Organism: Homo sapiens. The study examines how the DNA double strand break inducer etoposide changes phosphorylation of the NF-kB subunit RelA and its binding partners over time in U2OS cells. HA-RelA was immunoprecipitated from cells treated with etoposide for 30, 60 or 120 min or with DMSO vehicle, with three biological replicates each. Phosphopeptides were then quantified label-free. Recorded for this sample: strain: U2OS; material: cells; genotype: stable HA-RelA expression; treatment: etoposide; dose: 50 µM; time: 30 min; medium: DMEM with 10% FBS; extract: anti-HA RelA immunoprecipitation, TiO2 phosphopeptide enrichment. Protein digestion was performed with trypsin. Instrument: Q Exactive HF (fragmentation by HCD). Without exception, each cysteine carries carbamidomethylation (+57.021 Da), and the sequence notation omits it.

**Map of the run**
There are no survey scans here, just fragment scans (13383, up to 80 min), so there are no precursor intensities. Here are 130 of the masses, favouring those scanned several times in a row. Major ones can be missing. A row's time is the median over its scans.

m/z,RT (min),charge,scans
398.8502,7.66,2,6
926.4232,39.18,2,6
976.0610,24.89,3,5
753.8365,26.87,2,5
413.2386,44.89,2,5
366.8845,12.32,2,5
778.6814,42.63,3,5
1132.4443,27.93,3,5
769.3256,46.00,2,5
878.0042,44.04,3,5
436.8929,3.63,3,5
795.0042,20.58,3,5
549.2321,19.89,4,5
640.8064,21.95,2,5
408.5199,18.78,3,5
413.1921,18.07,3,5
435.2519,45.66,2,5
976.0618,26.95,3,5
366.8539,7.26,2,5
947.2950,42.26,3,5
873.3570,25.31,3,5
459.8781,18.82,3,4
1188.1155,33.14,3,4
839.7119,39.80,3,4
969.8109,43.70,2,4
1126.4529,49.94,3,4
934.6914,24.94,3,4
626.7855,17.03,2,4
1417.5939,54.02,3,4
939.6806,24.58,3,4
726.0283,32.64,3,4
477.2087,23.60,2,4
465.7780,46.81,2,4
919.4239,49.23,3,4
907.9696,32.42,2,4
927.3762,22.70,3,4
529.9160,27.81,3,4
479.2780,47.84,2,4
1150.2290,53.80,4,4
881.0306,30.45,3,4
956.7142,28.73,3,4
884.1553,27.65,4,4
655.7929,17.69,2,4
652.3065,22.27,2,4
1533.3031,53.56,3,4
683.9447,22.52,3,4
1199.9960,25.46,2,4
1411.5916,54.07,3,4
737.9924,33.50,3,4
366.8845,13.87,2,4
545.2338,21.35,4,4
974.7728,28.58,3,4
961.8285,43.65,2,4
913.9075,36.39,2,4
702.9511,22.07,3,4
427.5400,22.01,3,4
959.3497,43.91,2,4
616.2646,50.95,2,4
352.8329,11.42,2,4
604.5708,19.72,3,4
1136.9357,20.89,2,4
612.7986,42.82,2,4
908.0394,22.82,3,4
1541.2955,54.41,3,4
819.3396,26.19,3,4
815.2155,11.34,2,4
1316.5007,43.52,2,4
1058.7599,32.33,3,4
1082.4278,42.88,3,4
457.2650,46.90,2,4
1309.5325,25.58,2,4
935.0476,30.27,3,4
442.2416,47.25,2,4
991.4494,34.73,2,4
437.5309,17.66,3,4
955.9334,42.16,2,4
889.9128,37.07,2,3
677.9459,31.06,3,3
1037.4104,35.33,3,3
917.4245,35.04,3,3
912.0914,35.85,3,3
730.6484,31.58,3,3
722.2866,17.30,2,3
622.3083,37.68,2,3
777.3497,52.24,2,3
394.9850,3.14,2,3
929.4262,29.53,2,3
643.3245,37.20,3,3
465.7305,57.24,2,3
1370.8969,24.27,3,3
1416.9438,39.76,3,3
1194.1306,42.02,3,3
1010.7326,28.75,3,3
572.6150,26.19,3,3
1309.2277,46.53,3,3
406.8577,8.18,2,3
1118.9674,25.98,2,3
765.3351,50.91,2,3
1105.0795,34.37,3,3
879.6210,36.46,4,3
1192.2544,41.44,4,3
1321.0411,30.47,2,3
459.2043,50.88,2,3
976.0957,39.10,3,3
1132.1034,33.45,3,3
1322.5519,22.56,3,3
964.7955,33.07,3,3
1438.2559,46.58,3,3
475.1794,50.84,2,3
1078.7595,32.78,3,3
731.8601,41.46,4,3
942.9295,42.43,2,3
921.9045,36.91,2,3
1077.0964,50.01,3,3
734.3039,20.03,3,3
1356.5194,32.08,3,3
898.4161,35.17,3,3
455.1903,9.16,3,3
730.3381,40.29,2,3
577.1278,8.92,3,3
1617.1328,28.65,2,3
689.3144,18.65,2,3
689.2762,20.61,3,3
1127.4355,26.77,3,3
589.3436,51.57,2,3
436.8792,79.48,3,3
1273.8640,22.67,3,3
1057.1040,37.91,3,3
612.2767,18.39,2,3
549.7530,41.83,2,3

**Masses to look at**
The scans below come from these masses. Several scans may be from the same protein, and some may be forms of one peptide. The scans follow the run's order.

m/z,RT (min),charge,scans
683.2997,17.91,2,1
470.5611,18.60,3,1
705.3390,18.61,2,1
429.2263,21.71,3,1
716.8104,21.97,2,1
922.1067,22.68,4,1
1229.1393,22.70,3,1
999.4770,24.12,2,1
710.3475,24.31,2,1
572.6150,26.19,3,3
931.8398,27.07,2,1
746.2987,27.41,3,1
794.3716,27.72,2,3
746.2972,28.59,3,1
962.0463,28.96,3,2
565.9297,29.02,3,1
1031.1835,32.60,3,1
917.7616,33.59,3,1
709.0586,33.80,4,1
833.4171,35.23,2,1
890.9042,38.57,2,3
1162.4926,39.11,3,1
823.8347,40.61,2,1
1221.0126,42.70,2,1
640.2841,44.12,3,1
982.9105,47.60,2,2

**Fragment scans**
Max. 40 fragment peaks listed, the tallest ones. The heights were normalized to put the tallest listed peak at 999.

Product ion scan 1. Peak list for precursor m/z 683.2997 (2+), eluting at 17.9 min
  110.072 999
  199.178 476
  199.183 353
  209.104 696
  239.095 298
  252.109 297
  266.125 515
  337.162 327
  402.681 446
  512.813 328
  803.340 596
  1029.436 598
Suggested sequence: AHGAPEPEGEDEK (prob. 0.90)
Peak labels: 803.340 y7, 1029.436 y9 +PE, 209.104 b2 +AH, 266.125 b3 +G, 337.162 b4 +A, 110.072 H immonium

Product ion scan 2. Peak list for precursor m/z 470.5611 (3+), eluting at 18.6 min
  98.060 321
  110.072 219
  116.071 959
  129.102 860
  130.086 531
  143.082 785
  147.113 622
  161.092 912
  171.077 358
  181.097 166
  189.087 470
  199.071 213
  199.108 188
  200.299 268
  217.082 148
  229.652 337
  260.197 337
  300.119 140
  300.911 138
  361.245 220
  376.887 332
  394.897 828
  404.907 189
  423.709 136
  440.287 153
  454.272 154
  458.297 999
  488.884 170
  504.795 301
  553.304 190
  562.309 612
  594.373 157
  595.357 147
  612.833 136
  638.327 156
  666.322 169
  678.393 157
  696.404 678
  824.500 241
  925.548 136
Suggested sequence: STDTT[+79.9663]KTHPTIK (prob. 0.80); or STDT[+79.9663]TKTHPTIK (prob. 0.20)
Peak labels under the best match: 147.113 y1 +K, 260.197 y2 +I, 361.245 y3 +T, 458.297 y4 +P, 229.652 y4^2, 595.357 y5 +H, 696.404 y6 +T, 824.500 y7 +K, 189.087 b2 +ST, 129.102 y1-H2O, 130.086 y1-NH3, 440.287 y4-H2O, 678.393 y6-H2O, 454.272 y8-H3PO4^2, 504.795 y9-H3PO4^2, 562.309 y10-H3PO4^2, 612.833 y11-H3PO4^2, 171.077 b2-H2O, 161.092 a2, 181.097 internal PT-H2O, 199.071 internal TD-H2O, 199.108 internal PT, 217.082 internal TD, 110.072 H immonium

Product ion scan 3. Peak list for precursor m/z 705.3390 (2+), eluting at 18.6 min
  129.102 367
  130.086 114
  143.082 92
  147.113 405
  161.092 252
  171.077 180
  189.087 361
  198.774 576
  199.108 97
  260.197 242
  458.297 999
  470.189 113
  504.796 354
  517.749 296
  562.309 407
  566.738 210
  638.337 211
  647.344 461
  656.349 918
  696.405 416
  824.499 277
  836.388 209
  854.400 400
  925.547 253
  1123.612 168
Suggested sequence: STDT[+79.9663]TKTHPTIK (prob. 0.98)
Peak labels: 147.113 y1 +K, 260.197 y2 +I, 458.297 y4 +PT, 696.405 y6 +TH, 824.499 y7 +K, 925.547 y8 +T, 189.087 b2 +ST, 129.102 y1-H2O, 130.086 y1-NH3, 504.796 y9-H3PO4^2, 1123.612 y10-H3PO4, 562.309 y10-H3PO4^2, 171.077 b2-H2O, 854.400 b8-H3PO4, 566.738 b10-H2O^2, 161.092 a2, 656.349 p-H3PO4^2, 199.108 internal PT

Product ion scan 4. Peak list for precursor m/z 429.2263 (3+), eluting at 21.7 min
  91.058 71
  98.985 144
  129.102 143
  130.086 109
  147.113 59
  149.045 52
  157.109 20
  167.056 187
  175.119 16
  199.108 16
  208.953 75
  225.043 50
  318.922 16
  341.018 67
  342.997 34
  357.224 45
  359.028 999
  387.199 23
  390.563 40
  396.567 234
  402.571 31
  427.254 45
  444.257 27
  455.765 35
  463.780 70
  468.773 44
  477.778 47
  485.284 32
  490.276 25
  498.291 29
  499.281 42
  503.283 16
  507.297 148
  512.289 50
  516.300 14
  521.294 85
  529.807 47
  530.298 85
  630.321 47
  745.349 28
Suggested sequence: RLSSLRAS[+79.9663]TSK (prob. 0.85); or RLSS[+79.9663]LRASTSK (prob. 0.05)
Peak labels under the best match: 147.113 y1 +K, 357.224 b3 +RLS, 444.257 b4 +S, 129.102 y1-H2O, 130.086 y1-NH3, 516.300 y10-H3PO4^2, 427.254 b8-H3PO4^2, 477.778 b9-H3PO4^2, 521.294 b10-H3PO4^2, 396.567 p-H3PO4^3

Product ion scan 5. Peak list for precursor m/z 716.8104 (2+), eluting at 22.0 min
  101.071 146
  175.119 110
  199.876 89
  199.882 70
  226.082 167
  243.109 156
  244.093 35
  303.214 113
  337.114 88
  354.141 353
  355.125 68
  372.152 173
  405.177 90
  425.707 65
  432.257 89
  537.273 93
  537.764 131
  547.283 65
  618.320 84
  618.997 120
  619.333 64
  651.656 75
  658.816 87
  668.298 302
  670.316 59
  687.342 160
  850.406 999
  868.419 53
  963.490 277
Suggested sequence: ENQIYS[+79.9663]ADEKR (prob. 0.99)
Peak labels: 175.119 y1 +R, 303.214 y2 +K, 432.257 y3 +E, 547.283 y4 +D, 618.320 y5 +A, 244.093 b2 +EN, 372.152 b3 +Q, 687.342 y6-H3PO4, 850.406 y7-H3PO4, 425.707 y7-H3PO4^2, 963.490 y8-H3PO4, 226.082 b2-H2O, 354.141 b3-H2O, 355.125 b3-NH3, 243.109 internal NQ, 101.071 Q immonium

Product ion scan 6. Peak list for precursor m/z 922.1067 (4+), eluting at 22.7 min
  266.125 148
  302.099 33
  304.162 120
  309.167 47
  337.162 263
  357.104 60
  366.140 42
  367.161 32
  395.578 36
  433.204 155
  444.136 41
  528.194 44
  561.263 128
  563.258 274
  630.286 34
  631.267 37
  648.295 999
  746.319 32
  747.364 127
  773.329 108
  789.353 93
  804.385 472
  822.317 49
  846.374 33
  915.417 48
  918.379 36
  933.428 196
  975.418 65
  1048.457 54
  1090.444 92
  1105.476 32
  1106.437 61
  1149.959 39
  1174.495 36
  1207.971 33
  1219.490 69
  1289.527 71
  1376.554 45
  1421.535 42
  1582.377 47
Suggested sequence: AHGAPEPEGEDEKSGPCSSSSDSDS[+79.9663]GDEGVSQEER (prob. 0.90); or AHGAPEPEGEDEKSGPCSSSSDS[+79.9663]DSGDEGVSQEER (prob. 0.05)
Peak labels under the best match: 304.162 y2 +ER, 433.204 y3 +E, 561.263 y4 +Q, 648.295 y5 +S, 747.364 y6 +V, 804.385 y7 +G, 933.428 y8 +E, 1048.457 y9 +D, 1105.476 y10 +G, 266.125 b3 +AHG, 337.162 b4 +A, 563.258 b6 +PE, 789.353 b8 +PE, 846.374 b9 +G, 975.418 b10 +E, 1090.444 b11 +D, 1219.490 b12 +E, 746.319 b15^2 +KSG, 918.379 b18^2 +PCS, 1106.437 b22^2, 1149.959 b23^2 +S, 630.286 y5-H2O, 631.267 y5-NH3, 915.417 y8-H2O, 1174.495 y11-H3PO4, 1289.527 y12-H3PO4, 1376.554 y13-H3PO4, 309.167 a4, 302.099 internal GED, 528.194 internal PEGED

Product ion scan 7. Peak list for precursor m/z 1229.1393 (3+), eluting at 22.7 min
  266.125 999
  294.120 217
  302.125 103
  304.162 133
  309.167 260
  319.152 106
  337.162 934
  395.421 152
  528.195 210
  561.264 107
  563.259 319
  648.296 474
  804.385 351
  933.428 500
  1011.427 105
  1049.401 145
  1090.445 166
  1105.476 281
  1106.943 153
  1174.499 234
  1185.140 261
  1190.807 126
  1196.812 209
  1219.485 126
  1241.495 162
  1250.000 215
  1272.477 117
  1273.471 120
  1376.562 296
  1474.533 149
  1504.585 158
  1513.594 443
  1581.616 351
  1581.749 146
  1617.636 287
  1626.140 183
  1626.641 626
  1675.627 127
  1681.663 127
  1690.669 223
Same neutral mass as scan 6, in a different charge state and at about the same time. Recurring here: that scan's b11, b12, y2, y4, y5, y7, y8 and y10.
Suggested sequence: AHGAPEPEGEDEKSGPCSSSSDSDS[+79.9663]GDEGVSQEER (prob. 0.90)
Peak labels: 304.162 y2 +ER, 561.264 y4 +QE, 648.296 y5 +S, 804.385 y7 +GV, 933.428 y8 +E, 1105.476 y10 +GD, 1272.477 y11 +S[+79.9663], 1474.533 y13 +SD, 266.125 b3 +AHG, 337.162 b4 +A, 563.259 b6 +PE, 1090.445 b11, 1219.485 b12 +E, 1174.499 y11-H3PO4, 1376.562 y13-H3PO4, 1626.140 y31-H3PO4^2, 319.152 b4-H2O, 309.167 a4, 528.195 internal PEGED, 1273.471 y11 iso1, 1626.641 y31-H3PO4^2 iso1

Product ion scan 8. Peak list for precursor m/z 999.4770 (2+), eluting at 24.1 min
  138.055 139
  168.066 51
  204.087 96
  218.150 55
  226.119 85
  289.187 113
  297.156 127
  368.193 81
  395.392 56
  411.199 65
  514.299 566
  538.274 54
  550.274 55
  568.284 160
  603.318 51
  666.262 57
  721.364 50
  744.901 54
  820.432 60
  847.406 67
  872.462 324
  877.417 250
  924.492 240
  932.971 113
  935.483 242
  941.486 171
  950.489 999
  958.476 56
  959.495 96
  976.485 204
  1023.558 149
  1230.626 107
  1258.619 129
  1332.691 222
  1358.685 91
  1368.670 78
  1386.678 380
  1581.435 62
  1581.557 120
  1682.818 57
Suggested sequence: SS[+79.9663]PSARPPDVPGQQPQAAK (prob. 0.60); or S[+79.9663]SPSARPPDVPGQQPQAAK (prob. 0.40)
Peak labels under the best match: 218.150 y2 +AK, 289.187 y3 +A, 514.299 y5 +PQ, 924.492 y9, 1023.558 y10 +V, 1332.691 y13 +PPD, 744.901 y14^2 +R, 872.462 y17^2 +PSA, 666.262 b6, 568.284 b6-H3PO4, 877.417 b9-H3PO4, 976.485 b10-H3PO4, 1258.619 b13-H3PO4, 1386.678 b14-H3PO4, 1682.818 b17-H3PO4, 950.489 p-H3PO4^2, 226.119 internal QP, 297.156 internal PQA, 368.193 internal PQAA, 411.199 internal PGQQ

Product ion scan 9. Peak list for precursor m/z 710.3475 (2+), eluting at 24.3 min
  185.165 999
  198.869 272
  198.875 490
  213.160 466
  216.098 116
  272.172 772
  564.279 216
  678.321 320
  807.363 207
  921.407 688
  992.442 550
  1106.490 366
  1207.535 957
Suggested sequence: unassigned

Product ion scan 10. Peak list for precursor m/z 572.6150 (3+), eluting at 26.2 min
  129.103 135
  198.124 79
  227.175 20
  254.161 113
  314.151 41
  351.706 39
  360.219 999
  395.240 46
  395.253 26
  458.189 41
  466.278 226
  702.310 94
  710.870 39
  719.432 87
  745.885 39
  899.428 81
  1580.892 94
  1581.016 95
Suggested sequence: KS[+79.9663]PFSGPTDPRPPPR (prob. 0.60)
Peak labels: 466.278 y4, 719.432 y6 +PR, 360.219 y6^2, 710.870 y13^2, 254.161 y2-H2O, 351.706 y6-NH3^2, 198.124 b2-H3PO4, 899.428 b9-H3PO4

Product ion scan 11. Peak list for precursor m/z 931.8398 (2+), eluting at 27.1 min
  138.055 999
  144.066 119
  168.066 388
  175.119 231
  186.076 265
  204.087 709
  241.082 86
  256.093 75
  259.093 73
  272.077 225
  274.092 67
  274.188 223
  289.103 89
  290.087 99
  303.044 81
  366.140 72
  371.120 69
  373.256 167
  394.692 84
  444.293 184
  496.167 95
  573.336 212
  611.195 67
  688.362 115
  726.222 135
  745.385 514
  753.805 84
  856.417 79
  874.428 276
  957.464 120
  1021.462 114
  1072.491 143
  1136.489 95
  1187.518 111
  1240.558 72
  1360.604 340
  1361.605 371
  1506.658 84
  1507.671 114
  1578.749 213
Suggested sequence: EEAS[+79.9663]DDDM[+15.9949]EGDEAVVR (prob. 0.99)
Peak labels: 175.119 y1 +R, 274.188 y2 +V, 373.256 y3 +V, 444.293 y4 +A, 573.336 y5 +E, 688.362 y6 +D, 745.385 y7 +G, 874.428 y8 +E, 1021.462 y9 +M[+15.9949], 1136.489 y10 +D, 259.093 b2 +EE, 856.417 y8-H2O, 957.464 y9-CH4SO, 1072.491 y10-CH4SO, 1187.518 y11-CH4SO, 753.805 y14-H3PO4^2, 241.082 b2-H2O

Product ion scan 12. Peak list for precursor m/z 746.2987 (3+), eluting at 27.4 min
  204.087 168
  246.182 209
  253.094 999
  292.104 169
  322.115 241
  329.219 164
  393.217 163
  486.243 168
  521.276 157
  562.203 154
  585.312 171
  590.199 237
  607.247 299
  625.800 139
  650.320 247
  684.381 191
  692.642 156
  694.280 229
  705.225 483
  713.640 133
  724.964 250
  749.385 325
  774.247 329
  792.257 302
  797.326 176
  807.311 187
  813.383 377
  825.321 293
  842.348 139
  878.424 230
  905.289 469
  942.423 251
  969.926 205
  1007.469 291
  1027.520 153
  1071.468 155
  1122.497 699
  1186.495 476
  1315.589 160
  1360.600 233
Suggested sequence: HDS[+79.9663]GLDSMKDEEYEQM[+15.9949]VK (prob. 0.99)
Peak labels: 246.182 y2 +VK, 393.217 y3 +M[+15.9949], 521.276 y4 +Q, 650.320 y5 +E, 813.383 y6 +Y, 942.423 y7 +E, 1071.468 y8 +E, 1186.495 y9 +D, 253.094 b2 +HD, 590.199 b5 +S[+79.9663]GL, 705.225 b6 +D, 792.257 b7 +S, 329.219 y3-CH4SO, 749.385 y6-CH4SO, 878.424 y7-CH4SO, 1007.469 y8-CH4SO, 1122.497 y9-CH4SO, 322.115 b3-H3PO4, 607.247 b6-H3PO4, 694.280 b7-H3PO4, 774.247 b7-H2O, 825.321 b8-H3PO4, 905.289 b8-H2O, 562.203 a5, 713.640 p-H3PO4^3, 724.964 p-CH4SO^3

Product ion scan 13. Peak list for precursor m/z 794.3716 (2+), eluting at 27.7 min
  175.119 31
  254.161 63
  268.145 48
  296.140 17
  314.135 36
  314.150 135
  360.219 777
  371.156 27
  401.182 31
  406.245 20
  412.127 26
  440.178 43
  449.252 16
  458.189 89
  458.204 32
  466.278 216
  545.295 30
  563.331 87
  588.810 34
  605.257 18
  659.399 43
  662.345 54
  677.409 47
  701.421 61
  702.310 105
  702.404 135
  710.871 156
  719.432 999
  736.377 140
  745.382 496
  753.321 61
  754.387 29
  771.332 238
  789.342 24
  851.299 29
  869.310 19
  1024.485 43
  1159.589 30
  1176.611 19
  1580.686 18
Suggested sequence: S[+79.9663]PFSGPTDPRPPPR (prob. 0.99)
Peak labels: 175.119 y1 +R, 466.278 y4 +PPP, 719.432 y6 +PR, 545.295 y10^2, 1176.611 y11 +S, 588.810 y11^2, 662.345 y12^2 +F, 710.871 y13^2 +P, 412.127 b3 +S[+79.9663]PF, 869.310 b8, 254.161 y2-H2O, 449.252 y4-NH3, 702.404 y6-NH3, 1159.589 y11-NH3, 314.150 b3-H3PO4, 401.182 b4-H3PO4, 458.204 b5-H3PO4, 771.332 b8-H3PO4, 851.299 b8-H2O, 1024.485 b10-H3PO4, 745.382 p-H3PO4^2, 314.135 internal PTD, 371.156 internal GPTD

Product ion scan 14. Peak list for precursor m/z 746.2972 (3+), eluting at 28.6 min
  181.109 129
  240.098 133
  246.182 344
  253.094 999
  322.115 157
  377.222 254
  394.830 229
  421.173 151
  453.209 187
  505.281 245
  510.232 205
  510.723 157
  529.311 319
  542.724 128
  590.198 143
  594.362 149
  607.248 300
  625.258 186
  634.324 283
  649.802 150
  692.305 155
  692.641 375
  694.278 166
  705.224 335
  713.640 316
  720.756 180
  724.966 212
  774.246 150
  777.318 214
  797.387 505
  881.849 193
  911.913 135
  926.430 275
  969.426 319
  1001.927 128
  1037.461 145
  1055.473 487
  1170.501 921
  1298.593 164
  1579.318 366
The same precursor as scan 12. A modification may sit on another residue here, which would move the fragments between the two sites. Recurring here: that scan's b2, b5, b6 and y2.
Suggested sequence: HDS[+79.9663]GLDSM[+15.9949]KDEEYEQMVK (prob. 0.80); or HDSGLDS[+79.9663]M[+15.9949]KDEEYEQMVK (prob. 0.20)
Peak labels under the best match: 246.182 y2 +VK, 377.222 y3 +M, 505.281 y4 +Q, 634.324 y5 +E, 797.387 y6 +Y, 926.430 y7 +E, 1055.473 y8 +E, 1170.501 y9 +D, 1298.593 y10 +K, 649.802 y10^2, 253.094 b2 +HD, 590.198 b5 +S[+79.9663]GL, 705.224 b6 +D, 720.756 b12^2, 1037.461 y8-H2O, 322.115 b3-H3PO4, 607.248 b6-H3PO4, 694.278 b7-H3PO4, 774.246 b7-H2O, 542.724 b10-H3PO4^2, 881.849 b15-H3PO4^2, 713.640 p-H3PO4^3, 724.966 p-CH4SO^3, 421.173 internal YEQ

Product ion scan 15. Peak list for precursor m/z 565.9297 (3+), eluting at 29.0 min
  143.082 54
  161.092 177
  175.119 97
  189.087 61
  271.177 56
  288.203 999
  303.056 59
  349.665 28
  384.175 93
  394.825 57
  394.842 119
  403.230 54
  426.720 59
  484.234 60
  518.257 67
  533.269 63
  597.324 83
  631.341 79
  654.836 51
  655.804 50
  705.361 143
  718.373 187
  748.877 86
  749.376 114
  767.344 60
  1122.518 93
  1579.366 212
Suggested sequence: TSTDRHS[+79.9663]LSLDDIR (prob. 0.98)
Peak labels: 175.119 y1 +R, 288.203 y2 +I, 403.230 y3 +D, 518.257 y4 +D, 631.341 y5 +L, 718.373 y6 +S, 189.087 b2 +TS, 349.665 b6^2, 271.177 y2-NH3, 597.324 y10-H3PO4^2, 654.836 y11-H3PO4^2, 705.361 y12-H3PO4^2, 748.877 y13-H3PO4^2, 767.344 b7-H3PO4, 384.175 b7-H3PO4^2, 484.234 b9-H3PO4^2, 655.804 b12-H3PO4^2, 161.092 a2, 533.269 p-H3PO4^3, 749.376 y13-H3PO4^2 iso1

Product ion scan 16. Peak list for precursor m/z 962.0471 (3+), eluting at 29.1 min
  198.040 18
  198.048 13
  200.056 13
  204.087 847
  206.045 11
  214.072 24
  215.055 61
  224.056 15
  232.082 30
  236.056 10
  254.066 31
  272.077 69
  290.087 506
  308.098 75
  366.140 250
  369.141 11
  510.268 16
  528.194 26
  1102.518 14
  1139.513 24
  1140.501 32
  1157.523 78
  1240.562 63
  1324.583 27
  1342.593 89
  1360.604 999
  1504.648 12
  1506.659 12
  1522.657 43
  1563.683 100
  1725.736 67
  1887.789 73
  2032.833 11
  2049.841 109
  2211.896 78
Suggested sequence: unidentified

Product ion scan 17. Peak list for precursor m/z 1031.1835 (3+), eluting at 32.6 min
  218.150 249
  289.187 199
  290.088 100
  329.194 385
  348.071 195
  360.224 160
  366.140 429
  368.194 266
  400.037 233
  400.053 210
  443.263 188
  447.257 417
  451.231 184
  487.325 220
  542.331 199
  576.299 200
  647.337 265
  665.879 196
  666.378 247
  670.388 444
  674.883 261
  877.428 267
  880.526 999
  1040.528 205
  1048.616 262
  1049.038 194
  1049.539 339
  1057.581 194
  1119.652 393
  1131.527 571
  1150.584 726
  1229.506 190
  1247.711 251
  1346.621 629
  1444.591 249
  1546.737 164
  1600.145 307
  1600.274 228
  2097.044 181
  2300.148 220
Suggested sequence: KGTGVVQPLPAAQTVTVSQGS[+79.9663]QTEAESAAAK (prob. 0.95)
Peak labels: 218.150 y2 +AK, 289.187 y3 +A, 360.224 y4 +A, 447.257 y5 +S, 576.299 y6 +E, 647.337 y7 +A, 877.428 y9 +TE, 1229.506 y12 +GS[+79.9663]Q, 1444.591 y14 +SQ, 443.263 b5, 542.331 b6 +V, 670.388 b7 +Q, 880.526 b9 +PL, 1048.616 b11 +PA, 1119.652 b12 +A, 1247.711 b13 +Q, 674.883 b14^2 +T, 1131.527 y12-H3PO4, 1346.621 y14-H3PO4, 1546.737 y16-H3PO4, 665.879 b14-H2O^2, 368.194 internal PAAQ, 666.378 b14-H2O^2 iso1

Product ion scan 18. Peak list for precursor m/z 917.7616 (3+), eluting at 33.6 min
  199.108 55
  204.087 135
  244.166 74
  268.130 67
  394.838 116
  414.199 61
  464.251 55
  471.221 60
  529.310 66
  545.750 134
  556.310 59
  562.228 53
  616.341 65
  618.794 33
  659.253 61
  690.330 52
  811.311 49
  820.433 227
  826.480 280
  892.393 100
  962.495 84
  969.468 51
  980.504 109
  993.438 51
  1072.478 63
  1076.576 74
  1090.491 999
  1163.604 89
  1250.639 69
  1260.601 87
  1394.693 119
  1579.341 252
Suggested sequence: TLS[+79.9663]PTPASATAPTSQGIPTSDEESTPK (prob. 0.60); or TLSPT[+79.9663]PASATAPTSQGIPTSDEESTPK (prob. 0.15); or T[+79.9663]LSPTPASATAPTSQGIPTSDEESTPK (prob. 0.10)
Peak labels under the best match: 244.166 y2 +PK, 690.330 y6, 892.393 y8 +SD, 993.438 y9 +T, 1090.491 y10 +P, 545.750 y10^2, 1260.601 y12 +GI, 1072.478 y10-H2O, 562.228 b5-H2O, 980.504 b11-H3PO4, 199.108 internal PT, 414.199 internal PTSQ, 471.221 internal PTSQG, 659.253 internal PTSDEE

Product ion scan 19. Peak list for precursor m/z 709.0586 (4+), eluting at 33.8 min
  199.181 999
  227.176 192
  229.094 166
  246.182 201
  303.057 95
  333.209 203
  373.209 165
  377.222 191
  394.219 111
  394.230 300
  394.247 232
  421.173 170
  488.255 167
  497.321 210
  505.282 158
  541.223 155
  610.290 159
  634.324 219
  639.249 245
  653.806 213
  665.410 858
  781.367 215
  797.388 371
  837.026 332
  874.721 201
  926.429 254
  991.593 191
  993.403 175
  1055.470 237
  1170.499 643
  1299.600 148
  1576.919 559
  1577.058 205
Suggested sequence: LLDDRHDS[+79.9663]GLDSMKDEEYEQMVK (prob. 0.90); or LLDDRHDSGLDS[+79.9663]MKDEEYEQMVK (prob. 0.10)
Peak labels under the best match: 246.182 y2 +VK, 377.222 y3 +M, 505.282 y4 +Q, 634.324 y5 +E, 797.388 y6 +Y, 926.429 y7 +E, 1055.470 y8 +E, 1170.499 y9 +D, 227.176 b2 +LL, 488.255 y4-NH3, 610.290 b11-H3PO4^2, 653.806 b12-H3PO4^2, 199.181 a2, 421.173 internal YEQ

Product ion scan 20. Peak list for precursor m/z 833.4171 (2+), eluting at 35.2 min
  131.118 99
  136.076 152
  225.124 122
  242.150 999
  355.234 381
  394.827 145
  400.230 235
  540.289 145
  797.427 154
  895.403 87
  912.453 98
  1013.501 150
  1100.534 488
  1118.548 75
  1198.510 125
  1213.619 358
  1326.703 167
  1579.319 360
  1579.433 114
Suggested sequence: IQIISTDSAVAS[+79.9663]PQR (prob. 0.98)
Peak labels: 400.230 y3 +PQR, 895.403 y8, 1198.510 y11 +STD, 242.150 b2 +IQ, 355.234 b3 +I, 540.289 y5-H3PO4, 797.427 y8-H3PO4, 1013.501 y10-H3PO4, 1100.534 y11-H3PO4, 1213.619 y12-H3PO4, 1326.703 y13-H3PO4, 225.124 b2-NH3

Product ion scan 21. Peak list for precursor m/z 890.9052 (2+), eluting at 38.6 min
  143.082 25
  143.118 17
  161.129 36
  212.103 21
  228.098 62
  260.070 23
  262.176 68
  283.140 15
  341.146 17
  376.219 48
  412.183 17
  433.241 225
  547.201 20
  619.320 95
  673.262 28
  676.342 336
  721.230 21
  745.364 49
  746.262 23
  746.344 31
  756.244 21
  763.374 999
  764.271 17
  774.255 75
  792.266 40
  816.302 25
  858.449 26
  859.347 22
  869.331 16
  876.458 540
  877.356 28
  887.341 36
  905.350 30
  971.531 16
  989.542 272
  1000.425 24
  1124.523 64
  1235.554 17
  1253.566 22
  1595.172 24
Suggested sequence: EKY[+79.9663]EQFLSLEEGTK (prob. 0.60)
Peak labels: 676.342 y6, 763.374 y7 +S, 876.458 y8 +L, 905.350 b6, 745.364 y7-H2O, 746.344 y7-NH3, 858.449 y8-H2O, 887.341 b6-H2O, 1000.425 b7-H2O

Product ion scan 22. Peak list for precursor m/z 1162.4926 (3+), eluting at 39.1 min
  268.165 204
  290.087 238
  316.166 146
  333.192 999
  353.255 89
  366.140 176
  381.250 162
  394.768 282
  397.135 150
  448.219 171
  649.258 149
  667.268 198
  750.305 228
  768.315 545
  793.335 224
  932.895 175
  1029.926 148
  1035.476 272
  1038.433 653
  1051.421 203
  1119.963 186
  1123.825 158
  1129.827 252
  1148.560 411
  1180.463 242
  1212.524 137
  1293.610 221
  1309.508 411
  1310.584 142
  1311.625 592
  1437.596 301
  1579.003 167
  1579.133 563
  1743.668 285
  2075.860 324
Suggested sequence: T[+79.9663]PDTN[+0.9840]HTPVALYPDSDLEKEEEESEEDWK as its M+1 isotope (prob. 0.55); or TPDTNHTPVALYPDS[+79.9663]DLEKEEEESEEDWK as its M+2 isotope (prob. 0.30)
Peak labels under the best match: 333.192 y2 +WK, 448.219 y3 +D, 793.335 y6 +SEE, 1051.421 y8 +EE, 1180.463 y9 +E, 1309.508 y10 +E, 1437.596 y11 +K, 316.166 y2-NH3, 2075.860 y17-H2O, 1038.433 y17-H2O^2, 1119.963 y18-H2O^2, 1212.524 y20-NH3^2, 1310.584 y22-NH3^2, 649.258 b6-H3PO4, 750.305 b7-H3PO4, 1293.610 b12-H3PO4, 268.165 internal PVA, 381.250 internal PVAL, 667.268 internal PDTN[+0.9840]HT

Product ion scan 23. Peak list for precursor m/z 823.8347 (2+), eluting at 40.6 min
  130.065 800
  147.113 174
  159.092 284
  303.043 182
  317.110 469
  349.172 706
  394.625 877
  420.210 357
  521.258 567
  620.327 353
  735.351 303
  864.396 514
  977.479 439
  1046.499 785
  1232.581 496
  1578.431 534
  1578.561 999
Suggested sequence: SNNWS[+79.9663]LEDVTASDK as its M+1 isotope (prob. 0.75); or S[+79.9663]NN[+0.9840]WSLEDVTASDK (prob. 0.10); or S[+79.9663]N[+0.9840]NWSLEDVTASDK (prob. 0.05)
Peak labels under the best match: 147.113 y1 +K, 349.172 y3 +SD, 420.210 y4 +A, 521.258 y5 +T, 620.327 y6 +V, 735.351 y7 +D, 864.396 y8 +E, 977.479 y9 +L, 1046.499 y10-H3PO4, 1232.581 y11-H3PO4, 159.092 W immonium

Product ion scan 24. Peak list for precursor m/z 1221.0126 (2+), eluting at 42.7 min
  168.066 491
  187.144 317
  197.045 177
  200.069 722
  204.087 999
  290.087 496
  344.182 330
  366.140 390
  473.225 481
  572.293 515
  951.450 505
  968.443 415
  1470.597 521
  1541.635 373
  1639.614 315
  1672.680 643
Suggested sequence: TLEEVVMAEEEDEGTDRPGS[+79.9663]PA (prob. 0.85)
Peak labels: 1639.614 y15, 344.182 b3 +TLE, 473.225 b4 +E, 572.293 b5 +V, 968.443 y10-H3PO4, 1470.597 y14-H3PO4, 1541.635 y15-H3PO4, 1672.680 y16-H3PO4, 187.144 a2

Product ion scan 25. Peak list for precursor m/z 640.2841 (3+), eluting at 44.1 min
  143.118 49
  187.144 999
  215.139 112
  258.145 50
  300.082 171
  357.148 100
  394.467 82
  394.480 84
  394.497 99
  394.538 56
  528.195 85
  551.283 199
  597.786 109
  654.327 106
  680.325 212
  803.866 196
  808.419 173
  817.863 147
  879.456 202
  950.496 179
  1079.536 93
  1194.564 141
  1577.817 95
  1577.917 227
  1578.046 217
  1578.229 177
Suggested sequence: TLS[+79.9663]DDLDEAAKEFQEK (prob. 0.99)
Peak labels: 551.283 y4, 680.325 y5 +E, 808.419 y6 +K, 879.456 y7 +A, 950.496 y8 +A, 1079.536 y9 +E, 1194.564 y10 +D, 597.786 y10^2, 654.327 y11^2 +L, 215.139 b2 +TL, 258.145 y2-H2O, 803.866 y14-H3PO4^2, 187.144 a2

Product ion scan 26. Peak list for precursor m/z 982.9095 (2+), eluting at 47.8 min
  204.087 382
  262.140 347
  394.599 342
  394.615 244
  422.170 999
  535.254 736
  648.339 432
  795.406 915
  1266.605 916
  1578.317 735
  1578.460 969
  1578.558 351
Suggested sequence: NSGS[+79.9663]CLGGDEIFLLCDK (prob. 0.60); or NS[+79.9663]GSCLGGDEIFLLCDK (prob. 0.30)
Peak labels under the best match: 262.140 y2 +DK, 422.170 y3 +C, 535.254 y4 +L, 648.339 y5 +L, 795.406 y6 +F, 1266.605 y11

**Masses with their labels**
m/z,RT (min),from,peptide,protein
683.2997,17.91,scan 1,AHGAPEPEGEDEK,NFKBIB
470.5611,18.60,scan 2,STDTT[+79.9663]KTHPTIK (site uncertain),RELA
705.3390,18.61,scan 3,STDT[+79.9663]TKTHPTIK,RELA
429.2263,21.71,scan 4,RLSSLRAS[+79.9663]TSK (site uncertain),RPS6
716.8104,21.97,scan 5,ENQIYS[+79.9663]ADEKR,NKAP (or a close relative)
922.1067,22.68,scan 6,AHGAPEPEGEDEKSGPCSSSSDSDS[+79.9663]GDEGVSQEER (site uncertain),a variant or close relative of NFKBIB
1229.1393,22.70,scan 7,AHGAPEPEGEDEKSGPCSSSSDSDS[+79.9663]GDEGVSQEER,a variant or close relative of NFKBIB
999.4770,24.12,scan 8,SS[+79.9663]PSARPPDVPGQQPQAAK (site uncertain),ZFP91
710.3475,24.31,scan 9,unknown,-
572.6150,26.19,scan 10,KS[+79.9663]PFSGPTDPRPPPR (uncertain),"RELA, if the peptide is right"
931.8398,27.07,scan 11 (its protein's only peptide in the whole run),EEAS[+79.9663]DDDM[+15.9949]EGDEAVVR,SNRNP200 (rests on one peptide)
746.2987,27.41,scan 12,HDS[+79.9663]GLDSMKDEEYEQM[+15.9949]VK,NFKBIA
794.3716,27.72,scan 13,S[+79.9663]PFSGPTDPRPPPR,RELA
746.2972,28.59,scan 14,HDS[+79.9663]GLDSM[+15.9949]KDEEYEQMVK (site uncertain),NFKBIA
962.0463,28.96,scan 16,unknown,-
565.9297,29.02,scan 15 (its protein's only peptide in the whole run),TSTDRHS[+79.9663]LSLDDIR,FRMD6 (rests on one peptide)
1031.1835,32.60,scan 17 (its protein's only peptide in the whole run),KGTGVVQPLPAAQTVTVSQGS[+79.9663]QTEAESAAAK,PHC1 (rests on one peptide)
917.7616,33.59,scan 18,TLS[+79.9663]PTPASATAPTSQGIPTSDEESTPK (site uncertain),INCENP
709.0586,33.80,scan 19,LLDDRHDS[+79.9663]GLDSMKDEEYEQMVK (site uncertain),NFKBIA
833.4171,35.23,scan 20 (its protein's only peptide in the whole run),IQIISTDSAVAS[+79.9663]PQR,NR2C2 (rests on one peptide)
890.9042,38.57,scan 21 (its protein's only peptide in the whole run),EKY[+79.9663]EQFLSLEEGTK (uncertain),"CFAP47, if the peptide is right (rests on one peptide)"
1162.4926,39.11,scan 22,T[+79.9663]PDTN[+0.9840]HTPVALYPDSDLEKEEEESEEDWK as its M+1 isotope (modification uncertain),NFKBIB
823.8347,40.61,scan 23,SNNWS[+79.9663]LEDVTASDK as its M+1 isotope (modification uncertain),MELK
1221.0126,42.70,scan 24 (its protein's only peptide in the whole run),TLEEVVMAEEEDEGTDRPGS[+79.9663]PA,SAC3D1 (rests on one peptide)
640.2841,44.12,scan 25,TLS[+79.9663]DDLDEAAKEFQEK,NAT10
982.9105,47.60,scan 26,NSGS[+79.9663]CLGGDEIFLLCDK (site uncertain),RELA

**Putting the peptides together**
- Scans 1, 6, 7 and 22: 3 peptides of NF-kappa-B inhibitor beta (NFKBIB, Q15653) or of its close relatives.
- Scans 2, 3, 13 and 26: 3 peptides of Transcription factor p65 (RELA, Q04206). These scans cover residues 51-62, 202-218 and 316-329 of its 551 residues. Scan 10 may belong here too.
- Scans 12, 14 and 19: 2 peptides of NF-kappa-B inhibitor alpha (NFKBIA, P25963). These scans cover residues 25-47 of its 317 residues.